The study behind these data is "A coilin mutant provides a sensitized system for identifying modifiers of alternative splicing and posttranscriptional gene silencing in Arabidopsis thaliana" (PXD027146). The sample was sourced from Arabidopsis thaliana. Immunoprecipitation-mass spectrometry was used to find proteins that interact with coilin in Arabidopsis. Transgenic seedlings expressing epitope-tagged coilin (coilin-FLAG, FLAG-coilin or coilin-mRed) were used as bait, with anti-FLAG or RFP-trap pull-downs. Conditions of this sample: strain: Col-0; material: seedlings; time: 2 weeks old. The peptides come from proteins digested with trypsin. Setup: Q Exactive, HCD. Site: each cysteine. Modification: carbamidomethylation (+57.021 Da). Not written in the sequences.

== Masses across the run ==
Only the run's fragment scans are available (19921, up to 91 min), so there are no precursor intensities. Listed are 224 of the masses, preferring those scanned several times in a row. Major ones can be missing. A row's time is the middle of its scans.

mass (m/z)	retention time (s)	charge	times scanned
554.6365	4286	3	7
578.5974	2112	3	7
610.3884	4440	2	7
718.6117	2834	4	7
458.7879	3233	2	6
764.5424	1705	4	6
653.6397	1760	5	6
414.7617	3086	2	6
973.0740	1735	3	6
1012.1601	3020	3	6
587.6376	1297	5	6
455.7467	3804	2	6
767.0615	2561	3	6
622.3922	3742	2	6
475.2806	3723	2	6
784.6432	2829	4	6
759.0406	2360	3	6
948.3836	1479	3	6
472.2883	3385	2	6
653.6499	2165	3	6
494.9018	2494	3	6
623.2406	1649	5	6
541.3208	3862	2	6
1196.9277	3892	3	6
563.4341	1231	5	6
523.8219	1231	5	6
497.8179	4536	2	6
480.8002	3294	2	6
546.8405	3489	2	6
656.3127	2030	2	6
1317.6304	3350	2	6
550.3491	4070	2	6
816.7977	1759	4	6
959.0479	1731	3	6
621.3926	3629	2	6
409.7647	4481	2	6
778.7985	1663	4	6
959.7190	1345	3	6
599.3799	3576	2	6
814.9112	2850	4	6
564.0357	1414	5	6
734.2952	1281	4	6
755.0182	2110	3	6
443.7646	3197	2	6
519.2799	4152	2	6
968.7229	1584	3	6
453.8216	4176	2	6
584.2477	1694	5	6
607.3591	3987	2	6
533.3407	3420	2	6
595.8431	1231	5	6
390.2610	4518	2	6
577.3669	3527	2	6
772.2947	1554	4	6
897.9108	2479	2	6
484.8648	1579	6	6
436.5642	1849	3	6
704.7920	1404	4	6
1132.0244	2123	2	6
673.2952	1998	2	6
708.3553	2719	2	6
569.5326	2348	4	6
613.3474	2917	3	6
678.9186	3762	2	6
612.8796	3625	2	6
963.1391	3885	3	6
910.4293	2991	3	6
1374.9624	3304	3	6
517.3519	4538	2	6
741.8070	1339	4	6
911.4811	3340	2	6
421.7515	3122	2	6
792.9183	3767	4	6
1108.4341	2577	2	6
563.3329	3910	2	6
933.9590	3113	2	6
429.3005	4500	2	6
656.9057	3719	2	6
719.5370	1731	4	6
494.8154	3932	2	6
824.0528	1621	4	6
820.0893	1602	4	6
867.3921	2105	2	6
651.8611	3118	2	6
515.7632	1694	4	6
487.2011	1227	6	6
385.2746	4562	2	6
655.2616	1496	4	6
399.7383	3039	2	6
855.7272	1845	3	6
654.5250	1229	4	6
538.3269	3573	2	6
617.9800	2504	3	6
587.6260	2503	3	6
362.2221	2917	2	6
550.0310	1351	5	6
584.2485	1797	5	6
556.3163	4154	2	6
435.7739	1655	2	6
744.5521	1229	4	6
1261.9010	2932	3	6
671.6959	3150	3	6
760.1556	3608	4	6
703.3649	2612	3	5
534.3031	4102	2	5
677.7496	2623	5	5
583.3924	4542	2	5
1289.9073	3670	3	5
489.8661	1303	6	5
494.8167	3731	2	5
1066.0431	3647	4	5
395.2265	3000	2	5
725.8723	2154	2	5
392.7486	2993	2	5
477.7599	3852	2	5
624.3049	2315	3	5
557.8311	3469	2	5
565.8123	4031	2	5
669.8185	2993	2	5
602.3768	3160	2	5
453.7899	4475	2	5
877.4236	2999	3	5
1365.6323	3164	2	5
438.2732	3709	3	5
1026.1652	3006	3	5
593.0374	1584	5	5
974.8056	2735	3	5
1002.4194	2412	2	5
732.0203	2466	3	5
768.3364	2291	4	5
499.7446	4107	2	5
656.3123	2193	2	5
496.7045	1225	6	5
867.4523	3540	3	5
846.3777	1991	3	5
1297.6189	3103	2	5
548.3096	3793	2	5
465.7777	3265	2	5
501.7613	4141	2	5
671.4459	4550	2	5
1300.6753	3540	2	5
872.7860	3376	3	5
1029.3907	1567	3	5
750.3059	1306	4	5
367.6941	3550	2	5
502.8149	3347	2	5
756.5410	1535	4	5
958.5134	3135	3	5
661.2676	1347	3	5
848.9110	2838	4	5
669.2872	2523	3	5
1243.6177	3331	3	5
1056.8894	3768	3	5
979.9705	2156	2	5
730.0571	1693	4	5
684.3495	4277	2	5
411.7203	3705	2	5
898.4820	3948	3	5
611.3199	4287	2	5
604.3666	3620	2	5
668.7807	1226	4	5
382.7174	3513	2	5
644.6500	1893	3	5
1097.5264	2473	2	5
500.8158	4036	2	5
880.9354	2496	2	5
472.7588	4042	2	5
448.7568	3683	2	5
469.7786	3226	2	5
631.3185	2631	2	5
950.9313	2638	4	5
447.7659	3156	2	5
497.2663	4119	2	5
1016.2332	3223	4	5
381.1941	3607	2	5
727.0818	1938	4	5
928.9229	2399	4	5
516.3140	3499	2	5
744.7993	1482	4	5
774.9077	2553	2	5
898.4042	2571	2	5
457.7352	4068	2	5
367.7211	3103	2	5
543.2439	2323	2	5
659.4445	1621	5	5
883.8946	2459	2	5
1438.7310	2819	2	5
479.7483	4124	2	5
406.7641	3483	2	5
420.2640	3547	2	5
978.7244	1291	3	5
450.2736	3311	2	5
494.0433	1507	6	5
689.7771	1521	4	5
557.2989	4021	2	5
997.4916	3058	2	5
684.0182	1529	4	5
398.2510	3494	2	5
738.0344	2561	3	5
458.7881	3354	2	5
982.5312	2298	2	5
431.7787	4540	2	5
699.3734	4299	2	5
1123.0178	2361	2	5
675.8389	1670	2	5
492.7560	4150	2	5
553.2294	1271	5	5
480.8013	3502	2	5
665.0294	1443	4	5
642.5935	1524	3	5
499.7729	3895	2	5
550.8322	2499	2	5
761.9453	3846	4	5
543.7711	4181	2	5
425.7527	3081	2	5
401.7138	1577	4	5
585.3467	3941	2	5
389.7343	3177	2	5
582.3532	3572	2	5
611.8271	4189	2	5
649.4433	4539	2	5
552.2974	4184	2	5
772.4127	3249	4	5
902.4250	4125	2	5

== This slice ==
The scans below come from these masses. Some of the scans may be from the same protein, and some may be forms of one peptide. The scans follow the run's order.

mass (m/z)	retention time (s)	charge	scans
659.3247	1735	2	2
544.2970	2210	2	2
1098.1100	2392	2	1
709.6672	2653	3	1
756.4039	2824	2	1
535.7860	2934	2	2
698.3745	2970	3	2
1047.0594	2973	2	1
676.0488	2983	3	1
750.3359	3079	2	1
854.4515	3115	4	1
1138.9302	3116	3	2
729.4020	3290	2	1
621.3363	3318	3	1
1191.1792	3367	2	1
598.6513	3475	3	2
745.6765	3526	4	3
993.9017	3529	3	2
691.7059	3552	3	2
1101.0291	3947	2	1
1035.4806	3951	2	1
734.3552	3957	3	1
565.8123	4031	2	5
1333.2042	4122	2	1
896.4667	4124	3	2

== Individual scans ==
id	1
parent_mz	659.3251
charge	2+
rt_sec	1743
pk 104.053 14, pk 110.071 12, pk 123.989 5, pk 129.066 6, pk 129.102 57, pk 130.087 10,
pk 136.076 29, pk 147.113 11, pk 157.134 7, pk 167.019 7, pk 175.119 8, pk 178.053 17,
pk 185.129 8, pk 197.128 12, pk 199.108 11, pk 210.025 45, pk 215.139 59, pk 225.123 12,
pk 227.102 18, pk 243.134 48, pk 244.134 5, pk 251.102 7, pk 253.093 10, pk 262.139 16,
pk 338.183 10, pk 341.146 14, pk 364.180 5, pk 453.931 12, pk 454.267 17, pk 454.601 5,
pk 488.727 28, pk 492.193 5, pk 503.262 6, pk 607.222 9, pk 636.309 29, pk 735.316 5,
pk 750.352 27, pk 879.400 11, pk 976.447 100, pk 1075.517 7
Sequence: EIVPENPNSYR, probability 0.99
Peak annotations: 175.119 y(1), 338.183 y(2), 636.309 y(5), 750.352 y(6), 879.400 y(7), 976.447 y(8), 488.727 y(8)^2, 1075.517 y(9), 243.134 b(2), 225.123 b(2)-H2O, 215.139 a(2), 197.128 internal VP, 199.108 internal PE-CO, 227.102 internal PE, 251.102 internal SY, 341.146 internal PEN, 136.076 immonium Y

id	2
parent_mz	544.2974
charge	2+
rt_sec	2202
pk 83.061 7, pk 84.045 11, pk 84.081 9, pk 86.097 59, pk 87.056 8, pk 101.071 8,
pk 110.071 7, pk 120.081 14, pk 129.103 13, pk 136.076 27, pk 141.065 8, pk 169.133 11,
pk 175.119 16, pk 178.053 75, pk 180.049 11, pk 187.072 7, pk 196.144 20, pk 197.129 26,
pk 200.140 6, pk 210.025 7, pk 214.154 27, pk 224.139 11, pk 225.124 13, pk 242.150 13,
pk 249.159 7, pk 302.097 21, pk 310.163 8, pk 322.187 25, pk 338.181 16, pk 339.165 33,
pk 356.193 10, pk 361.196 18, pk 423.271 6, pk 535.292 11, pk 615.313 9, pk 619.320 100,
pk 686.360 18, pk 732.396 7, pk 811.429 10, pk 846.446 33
Sequence: QLNIPAEFR, probability 0.99
Peak annotations: 175.119 y(1), 322.187 y(2), 619.320 y(5), 310.163 y(5)^2, 846.446 y(7), 242.150 b(2), 356.193 b(3), 224.139 b(2)-H2O, 225.124 b(2)-NH3, 338.181 b(3)-H2O, 339.165 b(3)-NH3, 101.071 a(1), 214.154 a(2), 535.292 prec-H2O^2, 84.045 immonium E-H2O, 86.097 immonium L/I, 87.056 immonium N, 120.081 immonium F

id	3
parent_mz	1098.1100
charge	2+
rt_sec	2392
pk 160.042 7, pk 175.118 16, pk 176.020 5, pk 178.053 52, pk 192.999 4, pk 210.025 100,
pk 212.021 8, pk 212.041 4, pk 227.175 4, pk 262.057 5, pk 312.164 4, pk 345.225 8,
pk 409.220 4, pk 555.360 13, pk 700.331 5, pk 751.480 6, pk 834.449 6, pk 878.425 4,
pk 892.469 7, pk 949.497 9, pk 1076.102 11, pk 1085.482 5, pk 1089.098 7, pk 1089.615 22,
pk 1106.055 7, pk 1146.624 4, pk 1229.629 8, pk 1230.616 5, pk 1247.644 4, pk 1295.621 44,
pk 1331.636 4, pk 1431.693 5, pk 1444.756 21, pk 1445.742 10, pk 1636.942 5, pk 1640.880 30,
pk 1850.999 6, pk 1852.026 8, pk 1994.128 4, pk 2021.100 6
Sequence: LLTARPVPNSAQLGFVGEVAR, probability 0.90
Peak annotations: 175.118 y(1), 345.225 y(3), 834.449 y(8), 1146.624 y(11), 1444.756 y(14), 1640.880 y(16), 227.175 b(2), 555.360 b(5), 751.480 b(7), 1850.999 b(18), 2021.100 b(20), 1089.098 prec-H2O^2, 1089.615 prec-NH3^2

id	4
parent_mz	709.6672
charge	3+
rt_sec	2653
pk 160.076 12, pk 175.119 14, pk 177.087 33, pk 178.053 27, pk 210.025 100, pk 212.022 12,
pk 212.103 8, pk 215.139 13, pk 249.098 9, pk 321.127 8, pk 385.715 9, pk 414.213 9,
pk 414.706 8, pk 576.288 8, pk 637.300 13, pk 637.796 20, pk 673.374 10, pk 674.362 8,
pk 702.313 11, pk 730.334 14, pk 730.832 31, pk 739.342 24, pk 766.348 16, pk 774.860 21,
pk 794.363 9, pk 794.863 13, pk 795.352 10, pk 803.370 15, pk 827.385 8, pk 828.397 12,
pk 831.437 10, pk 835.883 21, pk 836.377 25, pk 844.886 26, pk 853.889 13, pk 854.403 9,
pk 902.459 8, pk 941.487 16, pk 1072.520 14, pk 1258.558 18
Sequence: QHSLLHEIMSDEGAGTMITG, probability 0.90
Peak annotations: 177.087 y(2), 836.377 y(9), 739.342 b(13)^2, 774.860 b(14)^2, 803.370 b(15)^2, 853.889 b(16)^2, 249.098 b(2)-NH3, 828.397 b(7)-NH3, 414.213 b(7)-H2O^2, 414.706 b(7)-NH3^2, 941.487 b(8)-NH3, 1072.520 b(9)-NH3, 637.300 b(11)-H2O^2, 637.796 b(11)-NH3^2, 702.313 b(12)-NH3^2, 730.334 b(13)-H2O^2, 730.832 b(13)-NH3^2, 766.348 b(14)-NH3^2, 794.363 b(15)-H2O^2, 794.863 b(15)-NH3^2, 844.886 b(16)-H2O^2, 215.139 internal IT

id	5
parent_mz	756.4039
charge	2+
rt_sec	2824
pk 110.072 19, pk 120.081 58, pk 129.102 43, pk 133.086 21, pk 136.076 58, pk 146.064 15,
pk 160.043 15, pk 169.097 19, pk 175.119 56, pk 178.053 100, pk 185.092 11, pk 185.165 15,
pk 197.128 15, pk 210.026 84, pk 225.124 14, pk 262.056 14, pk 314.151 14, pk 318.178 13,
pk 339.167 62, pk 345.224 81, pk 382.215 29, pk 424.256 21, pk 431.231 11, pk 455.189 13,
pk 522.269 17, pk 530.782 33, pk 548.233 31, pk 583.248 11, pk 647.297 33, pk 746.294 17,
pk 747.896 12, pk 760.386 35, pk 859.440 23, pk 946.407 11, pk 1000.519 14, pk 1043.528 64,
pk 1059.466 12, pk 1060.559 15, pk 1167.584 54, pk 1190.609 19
Sequence: (pyro)-QLNIPAEFRDGLR, probability 0.99
Peak annotations: 175.119 y(1), 345.224 y(3), 382.215 y(6)^2, 1060.559 y(9), 530.782 y(9)^2, 225.124 b(2), 339.167 b(3), 1167.584 b(10), 1043.528 y(9)-NH3, 522.269 y(9)-NH3^2, 197.128 a(2), 747.896 prec-NH3^2, 169.097 internal PA, 120.081 immonium F

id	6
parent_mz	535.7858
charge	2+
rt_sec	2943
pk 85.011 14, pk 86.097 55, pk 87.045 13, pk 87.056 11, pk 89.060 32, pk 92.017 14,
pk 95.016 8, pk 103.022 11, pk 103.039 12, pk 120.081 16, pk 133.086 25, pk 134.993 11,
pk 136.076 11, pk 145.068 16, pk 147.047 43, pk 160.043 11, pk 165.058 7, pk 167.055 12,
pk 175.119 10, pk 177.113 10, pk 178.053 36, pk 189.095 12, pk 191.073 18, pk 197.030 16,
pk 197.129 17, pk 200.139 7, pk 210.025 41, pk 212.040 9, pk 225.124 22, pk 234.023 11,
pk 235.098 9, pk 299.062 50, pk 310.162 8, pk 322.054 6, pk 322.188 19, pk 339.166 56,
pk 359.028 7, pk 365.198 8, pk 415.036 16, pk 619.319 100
Against scan 2, this peptide measures about 17.02 Da lighter. Recurring here: scan 2's y(1), y(2), y(5) and y(5)^2. Moved by the same mass: scan 2's b(2) to 225.124, b(3) to 339.166.
Sequence: (pyro)-QLNIPAEFR, probability 0.99
Peak annotations: 175.119 y(1), 322.188 y(2), 619.319 y(5), 310.162 y(5)^2, 225.124 b(2), 339.166 b(3), 197.129 a(2), 86.097 immonium L/I, 87.056 immonium N, 120.081 immonium F

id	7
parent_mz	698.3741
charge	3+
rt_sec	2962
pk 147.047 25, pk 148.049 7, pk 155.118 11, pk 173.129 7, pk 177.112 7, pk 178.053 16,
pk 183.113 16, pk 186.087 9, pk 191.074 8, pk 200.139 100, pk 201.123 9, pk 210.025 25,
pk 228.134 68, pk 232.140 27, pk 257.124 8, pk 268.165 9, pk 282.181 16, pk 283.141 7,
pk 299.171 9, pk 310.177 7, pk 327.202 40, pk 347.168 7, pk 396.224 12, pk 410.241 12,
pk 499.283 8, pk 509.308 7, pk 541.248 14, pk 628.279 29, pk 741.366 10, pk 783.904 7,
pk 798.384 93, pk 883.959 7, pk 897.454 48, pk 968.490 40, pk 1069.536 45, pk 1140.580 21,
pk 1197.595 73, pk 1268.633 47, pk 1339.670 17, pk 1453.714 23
Sequence: NLVSLINAAGATAVGLSGHDGR, probability 0.99
Peak annotations: 232.140 y(2), 347.168 y(3), 541.248 y(5), 628.279 y(6), 741.366 y(7), 798.384 y(8), 897.454 y(9), 968.490 y(10), 1069.536 y(11), 1140.580 y(12), 1197.595 y(13), 1268.633 y(14), 1339.670 y(15), 1453.714 y(16), 783.904 y(17)^2, 883.959 y(19)^2, 228.134 b(2), 327.202 b(3), 310.177 b(3)-NH3, 396.224 b(4)-H2O, 509.308 b(5)-H2O, 200.139 a(2), 173.129 internal SL-CO, 183.113 internal SL-H2O, 186.087 internal NA, 201.123 internal SL, 257.124 internal NAA, 299.171 internal INA

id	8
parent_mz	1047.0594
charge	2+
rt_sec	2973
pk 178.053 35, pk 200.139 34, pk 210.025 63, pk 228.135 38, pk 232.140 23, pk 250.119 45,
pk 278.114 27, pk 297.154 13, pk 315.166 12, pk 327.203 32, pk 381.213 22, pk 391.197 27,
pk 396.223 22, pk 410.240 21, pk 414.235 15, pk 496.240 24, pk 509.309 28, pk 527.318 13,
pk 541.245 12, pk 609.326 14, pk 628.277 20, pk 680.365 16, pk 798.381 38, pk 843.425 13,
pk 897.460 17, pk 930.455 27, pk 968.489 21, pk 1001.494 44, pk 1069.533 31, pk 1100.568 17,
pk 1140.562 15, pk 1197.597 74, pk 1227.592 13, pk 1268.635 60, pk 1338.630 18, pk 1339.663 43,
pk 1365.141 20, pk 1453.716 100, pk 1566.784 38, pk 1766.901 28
The same neutral mass as scan 7, at another charge and at about the same time. The peaks in common include that scan's y(9), y(10), y(11), y(12), y(13), y(14), y(15) and y(16).
Sequence: NLVSLINAAGATAVGLSGHDGR, probability 0.99
Peak annotations: 232.140 y(2), 541.245 y(5), 628.277 y(6), 798.381 y(8), 897.460 y(9), 968.489 y(10), 1069.533 y(11), 1140.562 y(12), 1197.597 y(13), 1268.635 y(14), 1339.663 y(15), 1453.716 y(16), 1566.784 y(17), 1766.901 y(19), 228.135 b(2), 327.203 b(3), 414.235 b(4), 527.318 b(5), 396.223 b(4)-H2O, 509.309 b(5)-H2O, 200.139 a(2), 315.166 internal GLSG

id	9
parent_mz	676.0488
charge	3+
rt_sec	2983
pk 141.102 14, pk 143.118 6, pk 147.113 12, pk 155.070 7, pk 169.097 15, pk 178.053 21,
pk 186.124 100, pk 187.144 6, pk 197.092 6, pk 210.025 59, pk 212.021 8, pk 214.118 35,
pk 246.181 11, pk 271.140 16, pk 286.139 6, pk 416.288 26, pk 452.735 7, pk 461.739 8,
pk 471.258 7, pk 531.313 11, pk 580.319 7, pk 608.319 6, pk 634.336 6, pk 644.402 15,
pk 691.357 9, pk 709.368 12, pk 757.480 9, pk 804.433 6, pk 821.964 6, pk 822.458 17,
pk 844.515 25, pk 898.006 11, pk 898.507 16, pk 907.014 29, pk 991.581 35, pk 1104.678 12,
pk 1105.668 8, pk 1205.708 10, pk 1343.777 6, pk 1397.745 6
Sequence: NVGIGKDHTIFSLIDGLVK, probability 0.99
Peak annotations: 147.113 y(1), 246.181 y(2), 416.288 y(4), 531.313 y(5), 644.402 y(6), 757.480 y(7), 844.515 y(8), 991.581 y(9), 1104.678 y(10), 1205.708 y(11), 821.964 y(15)^2, 907.014 y(17)^2, 214.118 b(2), 271.140 b(3), 461.739 b(9)^2, 898.006 y(17)-H2O^2, 898.507 y(17)-NH3^2, 197.092 b(2)-NH3, 452.735 b(9)-H2O^2, 186.124 a(2), 286.139 internal IDG

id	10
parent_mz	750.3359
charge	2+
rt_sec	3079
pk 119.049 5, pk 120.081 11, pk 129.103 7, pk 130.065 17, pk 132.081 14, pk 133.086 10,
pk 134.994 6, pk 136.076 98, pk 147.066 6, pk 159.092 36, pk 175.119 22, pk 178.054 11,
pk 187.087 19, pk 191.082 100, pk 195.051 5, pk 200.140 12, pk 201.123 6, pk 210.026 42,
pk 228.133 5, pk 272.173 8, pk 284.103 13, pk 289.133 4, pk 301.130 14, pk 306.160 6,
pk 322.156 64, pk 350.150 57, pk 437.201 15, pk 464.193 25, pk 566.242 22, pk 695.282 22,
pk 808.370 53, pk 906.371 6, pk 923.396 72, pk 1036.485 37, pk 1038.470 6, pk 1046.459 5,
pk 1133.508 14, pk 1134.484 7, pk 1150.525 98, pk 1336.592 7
Sequence: YWNIDLEEMMR, probability 0.99
Peak annotations: 175.119 y(1), 306.160 y(2), 437.201 y(3), 566.242 y(4), 695.282 y(5), 808.370 y(6), 923.396 y(7), 1036.485 y(8), 1150.525 y(9), 1336.592 y(10), 350.150 b(2), 464.193 b(3), 289.133 y(2)-NH3, 906.371 y(7)-NH3, 322.156 a(2), 200.140 internal NI-CO, 228.133 internal NI, 301.130 internal WN, 136.076 immonium Y, 159.092 immonium W

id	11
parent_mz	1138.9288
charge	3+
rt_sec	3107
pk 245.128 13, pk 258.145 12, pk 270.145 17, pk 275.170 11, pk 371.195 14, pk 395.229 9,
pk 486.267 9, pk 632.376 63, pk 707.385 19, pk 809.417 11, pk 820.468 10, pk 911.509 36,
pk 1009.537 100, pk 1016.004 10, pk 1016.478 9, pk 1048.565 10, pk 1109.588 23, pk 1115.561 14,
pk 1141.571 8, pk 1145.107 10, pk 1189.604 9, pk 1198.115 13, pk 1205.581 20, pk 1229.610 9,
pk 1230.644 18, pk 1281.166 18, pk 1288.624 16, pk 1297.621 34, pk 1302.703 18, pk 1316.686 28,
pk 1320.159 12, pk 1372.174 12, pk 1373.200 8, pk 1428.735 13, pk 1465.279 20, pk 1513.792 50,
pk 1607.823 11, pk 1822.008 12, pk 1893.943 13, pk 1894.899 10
Sequence: TVSTPPSIATGNAPSPDYRVEILSESLPFIQK, probability 0.90
Peak annotations: 275.170 y(2), 632.376 y(5), 1048.565 y(9), 1822.008 y(15), 911.509 y(15)^2, 1109.588 y(19)^2, 1145.107 y(20)^2, 1230.644 y(22)^2, 1281.166 y(23)^2, 1316.686 y(24)^2, 1465.279 y(27)^2, 1513.792 y(28)^2, 1607.823 y(30)^2, 258.145 y(2)-NH3, 270.145 b(3)-H2O, 371.195 b(4)-H2O, 245.128 internal PF, 395.229 internal PPSI, 486.267 internal PFIQ

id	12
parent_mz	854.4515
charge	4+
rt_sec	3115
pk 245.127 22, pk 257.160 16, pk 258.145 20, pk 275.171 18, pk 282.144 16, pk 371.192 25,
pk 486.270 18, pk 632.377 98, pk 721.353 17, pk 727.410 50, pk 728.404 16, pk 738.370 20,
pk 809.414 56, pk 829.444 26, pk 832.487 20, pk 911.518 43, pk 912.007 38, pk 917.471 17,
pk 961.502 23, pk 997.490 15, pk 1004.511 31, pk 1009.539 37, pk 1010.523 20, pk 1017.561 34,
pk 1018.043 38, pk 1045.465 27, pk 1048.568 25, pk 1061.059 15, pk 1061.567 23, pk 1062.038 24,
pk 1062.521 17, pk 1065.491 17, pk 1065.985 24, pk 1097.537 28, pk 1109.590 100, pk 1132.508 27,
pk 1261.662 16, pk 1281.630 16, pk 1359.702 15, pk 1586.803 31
Same neutral mass as scan 11, in a different charge state and at about the same time. Recurring here: that scan's y(2), y(5), y(9), y(15)^2 and y(19)^2.
Sequence: TVSTPPSIATGNAPSPDYRVEILSESLPFIQK, probability 0.90
Peak annotations: 275.171 y(2), 632.377 y(5), 832.487 y(7), 1048.568 y(9), 911.518 y(15)^2, 1017.561 y(17)^2, 1061.059 y(18)^2, 1109.590 y(19)^2, 1009.539 y(28)^3, 257.160 y(2)-H2O, 258.145 y(2)-NH3, 371.192 b(4)-H2O, 997.490 b(20)-H2O^2, 1062.038 b(21)-H2O^2, 1062.521 b(21)-NH3^2, 245.127 internal PF, 282.144 internal PPS, 486.270 internal PFIQ, 1061.567 y(18)^2 iso1

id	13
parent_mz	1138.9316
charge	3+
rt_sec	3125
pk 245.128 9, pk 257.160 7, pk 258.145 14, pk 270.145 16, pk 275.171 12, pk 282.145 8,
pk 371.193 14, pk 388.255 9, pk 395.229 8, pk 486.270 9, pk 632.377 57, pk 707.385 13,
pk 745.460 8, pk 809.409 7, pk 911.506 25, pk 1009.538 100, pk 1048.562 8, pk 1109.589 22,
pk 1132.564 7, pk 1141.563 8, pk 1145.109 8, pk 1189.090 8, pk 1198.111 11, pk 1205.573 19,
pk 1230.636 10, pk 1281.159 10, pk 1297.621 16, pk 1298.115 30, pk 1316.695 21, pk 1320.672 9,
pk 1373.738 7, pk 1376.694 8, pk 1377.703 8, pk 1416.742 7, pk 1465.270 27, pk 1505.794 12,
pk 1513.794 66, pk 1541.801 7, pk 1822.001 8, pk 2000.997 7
Same neutral mass as scan 12, in a different charge state and at about the same time. Shared peaks include that scan's y(2), y(5), y(9), y(15)^2 and y(19)^2.
Sequence: TVSTPPSIATGNAPSPDYRVEILSESLPFIQK, probability 0.90
Peak annotations: 275.171 y(2), 388.255 y(3), 632.377 y(5), 745.460 y(6), 1048.562 y(9), 1822.001 y(15), 911.506 y(15)^2, 1109.589 y(19)^2, 1145.109 y(20)^2, 1230.636 y(22)^2, 1281.159 y(23)^2, 1316.695 y(24)^2, 1416.742 y(26)^2, 1465.270 y(27)^2, 1513.794 y(28)^2, 257.160 y(2)-H2O, 258.145 y(2)-NH3, 270.145 b(3)-H2O, 371.193 b(4)-H2O, 245.128 internal PF, 282.145 internal PPS, 395.229 internal PPSI, 486.270 internal PFIQ

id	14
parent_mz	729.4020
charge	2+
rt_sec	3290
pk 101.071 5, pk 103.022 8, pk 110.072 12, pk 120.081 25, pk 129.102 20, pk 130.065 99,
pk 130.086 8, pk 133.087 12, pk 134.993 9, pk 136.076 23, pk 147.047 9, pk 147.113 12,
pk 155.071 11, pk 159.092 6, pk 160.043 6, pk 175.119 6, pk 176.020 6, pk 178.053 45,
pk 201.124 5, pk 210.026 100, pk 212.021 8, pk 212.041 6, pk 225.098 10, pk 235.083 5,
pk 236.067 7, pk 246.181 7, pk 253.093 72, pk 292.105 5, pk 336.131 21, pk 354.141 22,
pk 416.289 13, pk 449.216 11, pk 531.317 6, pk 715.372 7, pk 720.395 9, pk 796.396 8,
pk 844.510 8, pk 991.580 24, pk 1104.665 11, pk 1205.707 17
Against scan 9, the neutral mass is about 568.34 Da lighter. Recurring here: that scan's y(1), y(2), y(4), y(5), y(8), y(9), y(10) and y(11).
Sequence: DHTIFSLIDGLVK, probability 0.99
Peak annotations: 147.113 y(1), 246.181 y(2), 416.289 y(4), 531.317 y(5), 844.510 y(8), 991.580 y(9), 1104.665 y(10), 1205.707 y(11), 253.093 b(2), 354.141 b(3), 129.102 y(1)-H2O, 130.086 y(1)-NH3, 235.083 b(2)-H2O, 336.131 b(3)-H2O, 449.216 b(4)-H2O, 796.396 b(7)-H2O, 225.098 a(2), 720.395 prec-H2O^2, 201.124 internal SL, 110.072 immonium H, 120.081 immonium F

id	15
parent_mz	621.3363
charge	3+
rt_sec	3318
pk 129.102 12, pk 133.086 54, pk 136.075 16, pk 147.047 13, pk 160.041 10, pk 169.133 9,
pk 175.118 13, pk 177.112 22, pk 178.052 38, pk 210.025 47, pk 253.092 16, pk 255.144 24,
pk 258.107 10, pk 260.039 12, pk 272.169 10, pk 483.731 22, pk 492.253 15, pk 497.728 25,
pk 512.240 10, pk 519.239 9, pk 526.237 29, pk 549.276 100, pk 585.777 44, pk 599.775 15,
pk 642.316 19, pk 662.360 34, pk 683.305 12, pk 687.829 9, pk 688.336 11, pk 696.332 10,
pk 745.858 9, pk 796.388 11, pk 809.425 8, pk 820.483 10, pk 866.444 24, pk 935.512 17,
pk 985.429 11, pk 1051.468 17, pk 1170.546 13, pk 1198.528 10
Against scan 14, the neutral mass is about 404.20 Da heavier. The peaks in common include that scan's b(2). Shifted by that mass: scan 14's y(4) to 820.483 (y(7) here), y(5) to 935.512 (y(8) here).
Sequence: DHTIFSLIDGLVKFEK, probability 0.60
Peak annotations: 820.483 y(7), 935.512 y(8), 253.092 b(2), 129.102 y(1)-H2O, 683.305 b(6)-H2O, 796.388 b(7)-H2O

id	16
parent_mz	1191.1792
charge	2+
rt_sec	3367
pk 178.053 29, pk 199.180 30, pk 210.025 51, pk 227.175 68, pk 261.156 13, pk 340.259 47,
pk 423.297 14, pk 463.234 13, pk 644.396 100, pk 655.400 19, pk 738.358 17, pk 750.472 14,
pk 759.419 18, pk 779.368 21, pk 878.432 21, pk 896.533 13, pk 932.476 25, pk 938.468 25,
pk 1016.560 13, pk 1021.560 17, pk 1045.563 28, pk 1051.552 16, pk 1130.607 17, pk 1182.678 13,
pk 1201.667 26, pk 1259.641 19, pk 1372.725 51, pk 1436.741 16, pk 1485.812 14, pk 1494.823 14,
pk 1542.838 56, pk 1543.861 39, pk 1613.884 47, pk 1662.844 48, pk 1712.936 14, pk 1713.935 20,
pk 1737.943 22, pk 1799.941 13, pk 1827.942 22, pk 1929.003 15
Sequence: LILLTDVAGILENKEDPSSLIK, probability 0.99
Peak annotations: 644.396 y(6), 759.419 y(7), 1016.560 y(9), 1130.607 y(10), 1259.641 y(11), 1372.725 y(12), 1485.812 y(13), 1542.838 y(14), 1613.884 y(15), 1712.936 y(16), 1827.942 y(17), 1929.003 y(18), 1021.560 y(19)^2, 227.175 b(2), 340.259 b(3), 896.533 b(9), 1737.943 b(16), 750.472 b(7)-H2O, 199.180 a(2), 1182.678 prec-NH3^2, 1713.935 y(16) iso1

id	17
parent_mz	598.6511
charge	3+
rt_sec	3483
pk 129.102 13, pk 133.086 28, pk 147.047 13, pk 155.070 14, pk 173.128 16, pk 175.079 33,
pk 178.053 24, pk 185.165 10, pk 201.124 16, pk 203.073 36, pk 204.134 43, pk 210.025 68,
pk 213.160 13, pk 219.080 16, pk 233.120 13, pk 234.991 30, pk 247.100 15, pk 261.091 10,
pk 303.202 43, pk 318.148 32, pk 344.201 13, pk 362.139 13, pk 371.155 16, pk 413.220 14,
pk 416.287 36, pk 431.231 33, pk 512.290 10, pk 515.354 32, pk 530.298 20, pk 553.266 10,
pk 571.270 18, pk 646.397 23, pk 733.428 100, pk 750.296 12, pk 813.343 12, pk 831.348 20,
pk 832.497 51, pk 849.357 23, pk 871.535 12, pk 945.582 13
Sequence: VTDATTMEIVSMVLVGK, probability 0.99
Peak annotations: 204.134 y(2), 303.202 y(3), 416.287 y(4), 515.354 y(5), 646.397 y(6), 733.428 y(7), 832.497 y(8), 945.582 y(9), 201.124 b(2), 849.357 b(8), 129.102 y(1)-H2O, 571.270 b(6)-H2O, 831.348 b(8)-H2O, 173.128 a(2), 185.165 internal IV-CO, 213.160 internal IV, 219.080 internal SM, 261.091 internal ME, 318.148 internal VSM, 344.201 internal MVL, 362.139 internal TME, 431.231 internal IVSM

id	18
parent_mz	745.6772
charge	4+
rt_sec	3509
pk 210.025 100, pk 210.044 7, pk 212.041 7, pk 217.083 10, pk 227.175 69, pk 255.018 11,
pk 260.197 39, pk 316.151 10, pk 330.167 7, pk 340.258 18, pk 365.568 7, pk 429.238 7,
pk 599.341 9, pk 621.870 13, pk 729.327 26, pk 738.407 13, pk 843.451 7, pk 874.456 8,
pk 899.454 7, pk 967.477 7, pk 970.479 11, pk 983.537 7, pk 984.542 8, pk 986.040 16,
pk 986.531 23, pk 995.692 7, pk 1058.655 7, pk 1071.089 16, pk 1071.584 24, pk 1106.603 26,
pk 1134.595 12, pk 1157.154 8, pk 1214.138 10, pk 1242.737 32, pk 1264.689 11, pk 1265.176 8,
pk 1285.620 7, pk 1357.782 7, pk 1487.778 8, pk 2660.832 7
Compared with scan 16, the neutral mass is about 598.34 Da heavier. Recurring here: scan 16's b(2) and b(3). Moved by the same mass: scan 16's y(6) to 1242.737 (y(11) here), y(7) to 1357.782 (y(12) here).
Sequence: LILLTDVAGILENKEDPSSLIKEIDIK, probability 0.90
Peak annotations: 260.197 y(2), 1058.655 y(9), 1242.737 y(11), 621.870 y(11)^2, 1357.782 y(12), 986.040 y(17)^2, 1071.089 y(19)^2, 1106.603 y(20)^2, 227.175 b(2), 340.258 b(3), 599.341 y(5)-H2O, 316.151 internal TDV, 330.167 internal LTD, 1071.584 y(19)^2 iso1

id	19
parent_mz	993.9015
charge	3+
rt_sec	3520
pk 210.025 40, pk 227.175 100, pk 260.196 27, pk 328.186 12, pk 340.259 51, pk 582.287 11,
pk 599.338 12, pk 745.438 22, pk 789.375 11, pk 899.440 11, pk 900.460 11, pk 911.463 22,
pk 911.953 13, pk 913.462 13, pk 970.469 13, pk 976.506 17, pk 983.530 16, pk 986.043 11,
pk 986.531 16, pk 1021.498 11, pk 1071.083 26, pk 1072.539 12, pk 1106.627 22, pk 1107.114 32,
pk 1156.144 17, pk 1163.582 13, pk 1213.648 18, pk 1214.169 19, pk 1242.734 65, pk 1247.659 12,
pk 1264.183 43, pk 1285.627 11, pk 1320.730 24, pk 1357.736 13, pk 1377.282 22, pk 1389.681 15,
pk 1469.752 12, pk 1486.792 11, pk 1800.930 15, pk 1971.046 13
Same neutral mass as scan 18, at another charge and at about the same time. The peaks in common include scan 18's b(2), b(3), y(2), y(11), y(17)^2, y(19)^2 and y(20)^2.
Sequence: LILLTDVAGILENKEDPSSLIKEIDIK, probability 0.99
Peak annotations: 260.196 y(2), 745.438 y(6), 1242.734 y(11), 1357.736 y(12), 1486.792 y(13), 1971.046 y(17), 986.043 y(17)^2, 1071.083 y(19)^2, 1106.627 y(20)^2, 1156.144 y(21)^2, 1213.648 y(22)^2, 1264.183 y(23)^2, 1320.730 y(24)^2, 1377.282 y(25)^2, 227.175 b(2), 340.259 b(3), 599.338 y(5)-H2O, 1469.752 y(13)-NH3

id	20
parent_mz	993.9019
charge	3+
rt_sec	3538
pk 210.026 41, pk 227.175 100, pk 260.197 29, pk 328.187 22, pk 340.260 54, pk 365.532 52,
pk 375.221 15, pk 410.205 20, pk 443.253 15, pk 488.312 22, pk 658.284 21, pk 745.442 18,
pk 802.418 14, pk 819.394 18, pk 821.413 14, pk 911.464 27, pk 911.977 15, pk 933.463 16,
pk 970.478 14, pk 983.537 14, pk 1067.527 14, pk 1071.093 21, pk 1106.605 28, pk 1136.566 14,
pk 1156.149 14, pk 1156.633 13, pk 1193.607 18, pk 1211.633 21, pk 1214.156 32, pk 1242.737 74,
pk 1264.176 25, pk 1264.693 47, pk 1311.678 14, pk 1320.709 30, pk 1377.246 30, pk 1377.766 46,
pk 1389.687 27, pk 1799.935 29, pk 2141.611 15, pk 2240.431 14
The same precursor as scan 19 and at about the same time. The peaks in common include scan 19's y(2), y(6), y(11), y(19)^2, y(20)^2, y(21)^2, y(23)^2 and y(24)^2.
Sequence: LILLTDVAGILENKEDPSSLIKEIDIK, probability 0.90
Peak annotations: 260.197 y(2), 375.221 y(3), 488.312 y(4), 745.442 y(6), 1242.737 y(11), 1071.093 y(19)^2, 1106.605 y(20)^2, 1156.149 y(21)^2, 1264.176 y(23)^2, 1320.709 y(24)^2, 1377.246 y(25)^2, 227.175 b(2), 340.260 b(3), 443.253 internal LLTD

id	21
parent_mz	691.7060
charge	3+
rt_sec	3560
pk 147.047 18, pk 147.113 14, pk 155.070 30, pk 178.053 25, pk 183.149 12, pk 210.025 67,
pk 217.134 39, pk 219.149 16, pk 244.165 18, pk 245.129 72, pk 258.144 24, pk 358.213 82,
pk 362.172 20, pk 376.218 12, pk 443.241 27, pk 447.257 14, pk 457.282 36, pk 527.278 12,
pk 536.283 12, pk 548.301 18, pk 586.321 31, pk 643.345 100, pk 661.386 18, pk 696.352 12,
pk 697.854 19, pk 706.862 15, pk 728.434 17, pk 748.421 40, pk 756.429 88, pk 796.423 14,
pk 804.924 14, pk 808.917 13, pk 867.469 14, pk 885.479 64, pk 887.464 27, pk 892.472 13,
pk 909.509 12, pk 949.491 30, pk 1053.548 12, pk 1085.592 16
Sequence: NALRCFVKIFTSPSYLR as its M+1 isotope, probability 0.30; N(deam)ALRCFVKIFTSPSYLR, probability 0.10
Peak annotations (best match): 887.464 y(14)^2, 949.491 b(16)^2, 1085.592 b(9)-NH3

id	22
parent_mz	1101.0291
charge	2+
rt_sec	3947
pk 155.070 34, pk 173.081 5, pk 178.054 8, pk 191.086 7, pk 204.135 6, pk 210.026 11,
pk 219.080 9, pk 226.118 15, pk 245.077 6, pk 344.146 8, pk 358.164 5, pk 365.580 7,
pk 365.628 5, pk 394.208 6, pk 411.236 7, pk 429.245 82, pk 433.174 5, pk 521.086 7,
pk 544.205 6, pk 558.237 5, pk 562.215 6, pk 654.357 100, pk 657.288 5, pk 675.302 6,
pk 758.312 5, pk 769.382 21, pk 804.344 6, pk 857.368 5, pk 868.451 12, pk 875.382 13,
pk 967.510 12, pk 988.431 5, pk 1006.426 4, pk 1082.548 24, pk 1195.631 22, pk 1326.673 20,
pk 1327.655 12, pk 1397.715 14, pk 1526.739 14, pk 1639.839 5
Sequence: SMVDELEAMLDVVDPQPQGK, probability 0.99
Peak annotations: 204.135 y(2), 429.245 y(4), 654.357 y(6), 769.382 y(7), 868.451 y(8), 1082.548 y(10), 1195.631 y(11), 1326.673 y(12), 1397.715 y(13), 1526.739 y(14), 1639.839 y(15), 219.080 b(2), 433.174 b(4), 562.215 b(5), 675.302 b(6), 804.344 b(7), 875.382 b(8), 1006.426 b(9), 411.236 y(4)-H2O, 544.205 b(5)-H2O, 657.288 b(6)-H2O, 857.368 b(8)-H2O, 191.086 a(2), 226.118 internal PQ, 245.077 internal DE, 344.146 internal VDE, 358.164 internal DEL

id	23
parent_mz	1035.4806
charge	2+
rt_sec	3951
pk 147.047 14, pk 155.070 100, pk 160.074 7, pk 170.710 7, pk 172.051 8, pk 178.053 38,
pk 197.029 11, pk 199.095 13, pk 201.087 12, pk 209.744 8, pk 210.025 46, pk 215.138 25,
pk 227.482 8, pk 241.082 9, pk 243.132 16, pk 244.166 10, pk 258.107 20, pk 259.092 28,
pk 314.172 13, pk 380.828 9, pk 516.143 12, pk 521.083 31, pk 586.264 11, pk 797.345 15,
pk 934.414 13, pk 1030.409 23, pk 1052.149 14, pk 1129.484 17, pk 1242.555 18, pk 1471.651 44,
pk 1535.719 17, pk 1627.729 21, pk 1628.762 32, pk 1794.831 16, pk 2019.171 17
Sequence: EIAEGVTQIVQMLETEEE with a sodium ion in place of a proton (+21.982 Da); the site is not settled, probability 0.40
Peak annotations: 1030.409 y(8), 1129.484 y(9), 1242.555 y(10), 1471.651 y(12), 1627.729 y(14), 243.132 b(2), 314.172 b(3), 259.092 y(2)-H2O, 215.138 a(2), 258.107 internal AEG

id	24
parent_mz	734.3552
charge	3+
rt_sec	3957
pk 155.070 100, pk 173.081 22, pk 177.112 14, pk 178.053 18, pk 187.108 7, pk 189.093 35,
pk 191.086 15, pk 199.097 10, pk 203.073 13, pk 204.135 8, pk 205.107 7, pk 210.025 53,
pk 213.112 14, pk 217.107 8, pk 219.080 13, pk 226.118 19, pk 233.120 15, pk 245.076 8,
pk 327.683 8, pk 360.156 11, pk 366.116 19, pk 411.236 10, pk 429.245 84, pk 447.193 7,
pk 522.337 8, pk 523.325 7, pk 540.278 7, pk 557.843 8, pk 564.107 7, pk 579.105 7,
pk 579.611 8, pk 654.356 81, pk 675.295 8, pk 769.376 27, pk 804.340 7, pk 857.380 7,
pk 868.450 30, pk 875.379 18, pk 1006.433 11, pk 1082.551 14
The same neutral mass as scan 22, at another charge and at about the same time. Shared peaks include that scan's b(8), b(9), y(2), y(4), y(6), y(7), y(8) and y(10).
Sequence: SMVDELEAMLDVVDPQPQGK, probability 0.99
Peak annotations: 204.135 y(2), 429.245 y(4), 654.356 y(6), 327.683 y(6)^2, 769.376 y(7), 868.450 y(8), 1082.551 y(10), 219.080 b(2), 675.295 b(6), 804.340 b(7), 875.379 b(8), 1006.433 b(9), 187.108 y(2)-NH3, 411.236 y(4)-H2O, 540.278 y(5)-NH3, 857.380 b(8)-H2O, 191.086 a(2), 226.118 internal PQ, 245.076 internal DE, 360.156 internal MLD

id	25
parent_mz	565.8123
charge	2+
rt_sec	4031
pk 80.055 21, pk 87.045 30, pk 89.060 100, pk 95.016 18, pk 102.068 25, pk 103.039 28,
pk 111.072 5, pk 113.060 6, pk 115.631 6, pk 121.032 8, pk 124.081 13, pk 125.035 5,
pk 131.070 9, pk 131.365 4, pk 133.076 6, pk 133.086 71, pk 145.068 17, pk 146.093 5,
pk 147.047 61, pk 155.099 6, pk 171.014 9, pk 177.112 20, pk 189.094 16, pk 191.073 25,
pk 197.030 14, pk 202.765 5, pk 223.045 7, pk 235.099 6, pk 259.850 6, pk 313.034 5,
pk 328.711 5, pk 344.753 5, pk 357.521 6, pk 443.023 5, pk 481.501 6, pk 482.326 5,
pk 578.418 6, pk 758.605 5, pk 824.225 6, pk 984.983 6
Sequence: no reliable match

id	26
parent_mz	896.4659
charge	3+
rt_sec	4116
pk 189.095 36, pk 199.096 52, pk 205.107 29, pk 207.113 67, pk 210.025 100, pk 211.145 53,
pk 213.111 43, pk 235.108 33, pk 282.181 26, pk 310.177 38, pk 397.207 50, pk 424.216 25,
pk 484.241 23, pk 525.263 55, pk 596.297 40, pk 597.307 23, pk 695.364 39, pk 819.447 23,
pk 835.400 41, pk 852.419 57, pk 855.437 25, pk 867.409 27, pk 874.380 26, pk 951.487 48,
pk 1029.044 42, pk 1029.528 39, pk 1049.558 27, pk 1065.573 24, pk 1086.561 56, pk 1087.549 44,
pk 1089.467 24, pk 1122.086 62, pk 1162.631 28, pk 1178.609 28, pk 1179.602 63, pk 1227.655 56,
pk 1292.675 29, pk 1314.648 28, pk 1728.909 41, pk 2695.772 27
Sequence: AYPLADSQLSITILDLVQQATNYK, carrying a sodium ion in place of a proton (+21.982 Da) at an undetermined site, probability 0.90
Peak annotations: 310.177 y(2), 424.216 y(3), 525.263 y(4), 596.297 y(5), 852.419 y(7), 951.487 y(8), 1314.648 y(11), 1728.909 y(15), 1029.044 y(18)^2, 1086.561 y(19)^2, 1122.086 y(20)^2, 1178.609 y(21)^2, 235.108 b(2), 835.400 y(7)-NH3, 207.113 a(2), 211.145 internal PL, 282.181 internal PLA, 397.207 internal PLAD, 484.241 internal PLADS

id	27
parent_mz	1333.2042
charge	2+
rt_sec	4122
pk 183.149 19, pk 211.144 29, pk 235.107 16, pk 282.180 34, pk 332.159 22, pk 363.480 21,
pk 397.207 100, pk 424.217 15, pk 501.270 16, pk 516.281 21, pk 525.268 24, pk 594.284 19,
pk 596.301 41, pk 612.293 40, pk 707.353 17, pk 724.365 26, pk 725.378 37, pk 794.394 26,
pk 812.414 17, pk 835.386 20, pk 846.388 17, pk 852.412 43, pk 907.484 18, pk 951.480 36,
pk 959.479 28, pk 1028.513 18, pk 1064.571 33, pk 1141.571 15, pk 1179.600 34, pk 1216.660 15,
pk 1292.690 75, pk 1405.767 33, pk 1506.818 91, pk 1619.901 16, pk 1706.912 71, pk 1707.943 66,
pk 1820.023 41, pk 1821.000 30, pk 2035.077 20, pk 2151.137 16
Relative to scan 26, this peptide measures about 21.98 Da lighter. Shared peaks include scan 26's b(2), y(3), y(4), y(5), y(7) and y(8). Moved by the same mass: scan 26's y(11) to 1292.690, y(15) to 1706.912.
Sequence: AYPLADSQLSITILDLVQQATNYK, probability 0.99
Peak annotations: 424.217 y(3), 525.268 y(4), 596.301 y(5), 724.365 y(6), 852.412 y(7), 951.480 y(8), 1064.571 y(9), 1179.600 y(10), 1292.690 y(11), 1405.767 y(12), 1506.818 y(13), 1619.901 y(14), 1706.912 y(15), 1820.023 y(16), 2035.077 y(18), 235.107 b(2), 332.159 b(3), 516.281 b(5), 846.388 b(8), 959.479 b(9), 835.386 y(7)-NH3, 1028.513 b(10)-H2O, 1141.571 b(11)-H2O, 183.149 internal PL-CO, 211.144 internal PL, 282.180 internal PLA, 397.207 internal PLAD, 612.293 internal PLADSQ

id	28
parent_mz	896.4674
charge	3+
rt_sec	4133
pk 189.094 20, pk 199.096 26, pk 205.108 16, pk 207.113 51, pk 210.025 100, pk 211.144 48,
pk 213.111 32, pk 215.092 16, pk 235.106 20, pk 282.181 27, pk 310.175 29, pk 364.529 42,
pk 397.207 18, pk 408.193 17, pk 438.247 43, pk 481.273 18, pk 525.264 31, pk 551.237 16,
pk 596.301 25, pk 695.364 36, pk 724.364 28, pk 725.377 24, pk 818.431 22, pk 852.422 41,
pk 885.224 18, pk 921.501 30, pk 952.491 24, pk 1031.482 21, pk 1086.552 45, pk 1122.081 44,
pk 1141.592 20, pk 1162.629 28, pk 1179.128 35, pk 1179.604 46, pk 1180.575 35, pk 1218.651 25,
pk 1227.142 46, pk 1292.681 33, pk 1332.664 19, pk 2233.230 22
Sequence: AYPLADSQLSITILDLVQQATNYK, carrying a sodium ion in place of a proton (+21.982 Da) at an undetermined site, probability 0.40
Peak annotations: 310.175 y(2), 525.264 y(4), 596.301 y(5), 724.364 y(6), 852.422 y(7), 1179.604 y(10), 1292.681 y(11), 1086.552 y(19)^2, 1122.081 y(20)^2, 1227.142 y(22)^2, 818.431 y(22)^3, 235.106 b(2), 1218.651 y(22)-NH3^2, 207.113 a(2), 282.181 internal PLA

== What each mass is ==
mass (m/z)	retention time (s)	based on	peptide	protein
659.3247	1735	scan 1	EIVPENPNSYR	RPL27
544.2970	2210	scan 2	QLNIPAEFR	NAGK
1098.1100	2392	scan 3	LLTARPVPNSAQLGFVGEVAR	NAGK
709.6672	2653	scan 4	QHSLLHEIMSDEGAGTMITG	NAGK
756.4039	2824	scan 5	(pyro)-QLNIPAEFRDGLR	NAGK
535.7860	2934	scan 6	(pyro)-QLNIPAEFR	NAGK
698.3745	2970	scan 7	NLVSLINAAGATAVGLSGHDGR	NAGK
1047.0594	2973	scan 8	NLVSLINAAGATAVGLSGHDGR	NAGK
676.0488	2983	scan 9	NVGIGKDHTIFSLIDGLVK	RPL27
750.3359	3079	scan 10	YWNIDLEEMMR	rps2
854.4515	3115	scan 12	TVSTPPSIATGNAPSPDYRVEILSESLPFIQK	NAGK
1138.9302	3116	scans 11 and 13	TVSTPPSIATGNAPSPDYRVEILSESLPFIQK	NAGK
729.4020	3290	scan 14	DHTIFSLIDGLVK	RPL27
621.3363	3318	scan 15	DHTIFSLIDGLVKFEK (uncertain)	RPL27, if the peptide is right
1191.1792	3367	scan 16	LILLTDVAGILENKEDPSSLIK	NAGK
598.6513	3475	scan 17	VTDATTMEIVSMVLVGK	NAGK
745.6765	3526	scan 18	LILLTDVAGILENKEDPSSLIKEIDIK	NAGK
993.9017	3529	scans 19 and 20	LILLTDVAGILENKEDPSSLIKEIDIK	NAGK
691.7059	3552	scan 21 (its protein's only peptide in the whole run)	NALRCFVKIFTSPSYLR as its M+1 isotope (only a guess)	UPL1, if the peptide is right (rests on one peptide)
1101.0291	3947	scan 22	SMVDELEAMLDVVDPQPQGK	BAG7
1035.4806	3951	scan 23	EIAEGVTQIVQMLETEEE, carrying a sodium ion in place of a proton (+21.982 Da) at an undetermined site (only a guess)	BAG7, if the peptide is right
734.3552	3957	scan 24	SMVDELEAMLDVVDPQPQGK	BAG7
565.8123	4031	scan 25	likely an ethoxylated polymer, one of a series with steps of C2H4O	-
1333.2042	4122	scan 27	AYPLADSQLSITILDLVQQATNYK	Ribosomal protein L7Ae/L30e/S12e/Gadd45 family protein (F4K455)
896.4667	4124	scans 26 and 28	AYPLADSQLSITILDLVQQATNYK plus a sodium ion in place of a proton (+21.982 Da), site not determined	Ribosomal protein L7Ae/L30e/S12e/Gadd45 family protein (F4K455)

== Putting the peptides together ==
- Scans 1, 9 and 14: 3 peptides of Large ribosomal subunit protein bL27c (RPL27, Q9FLN4). These scans cover residues 107-125 and 142-152 of its 198 residues. Scan 15 may belong here too.
- Scans 2, 3, 4, 5, 6, 7, 8, 11, 12, 13, 16, 17, 18, 19 and 20: 9 peptides of Acetylglutamate kinase, chloroplastic (NAGK, Q9SCL7). These scans cover residues 51-82, 136-165, 169-211, 261-287 and 328-347 of its 347 residues.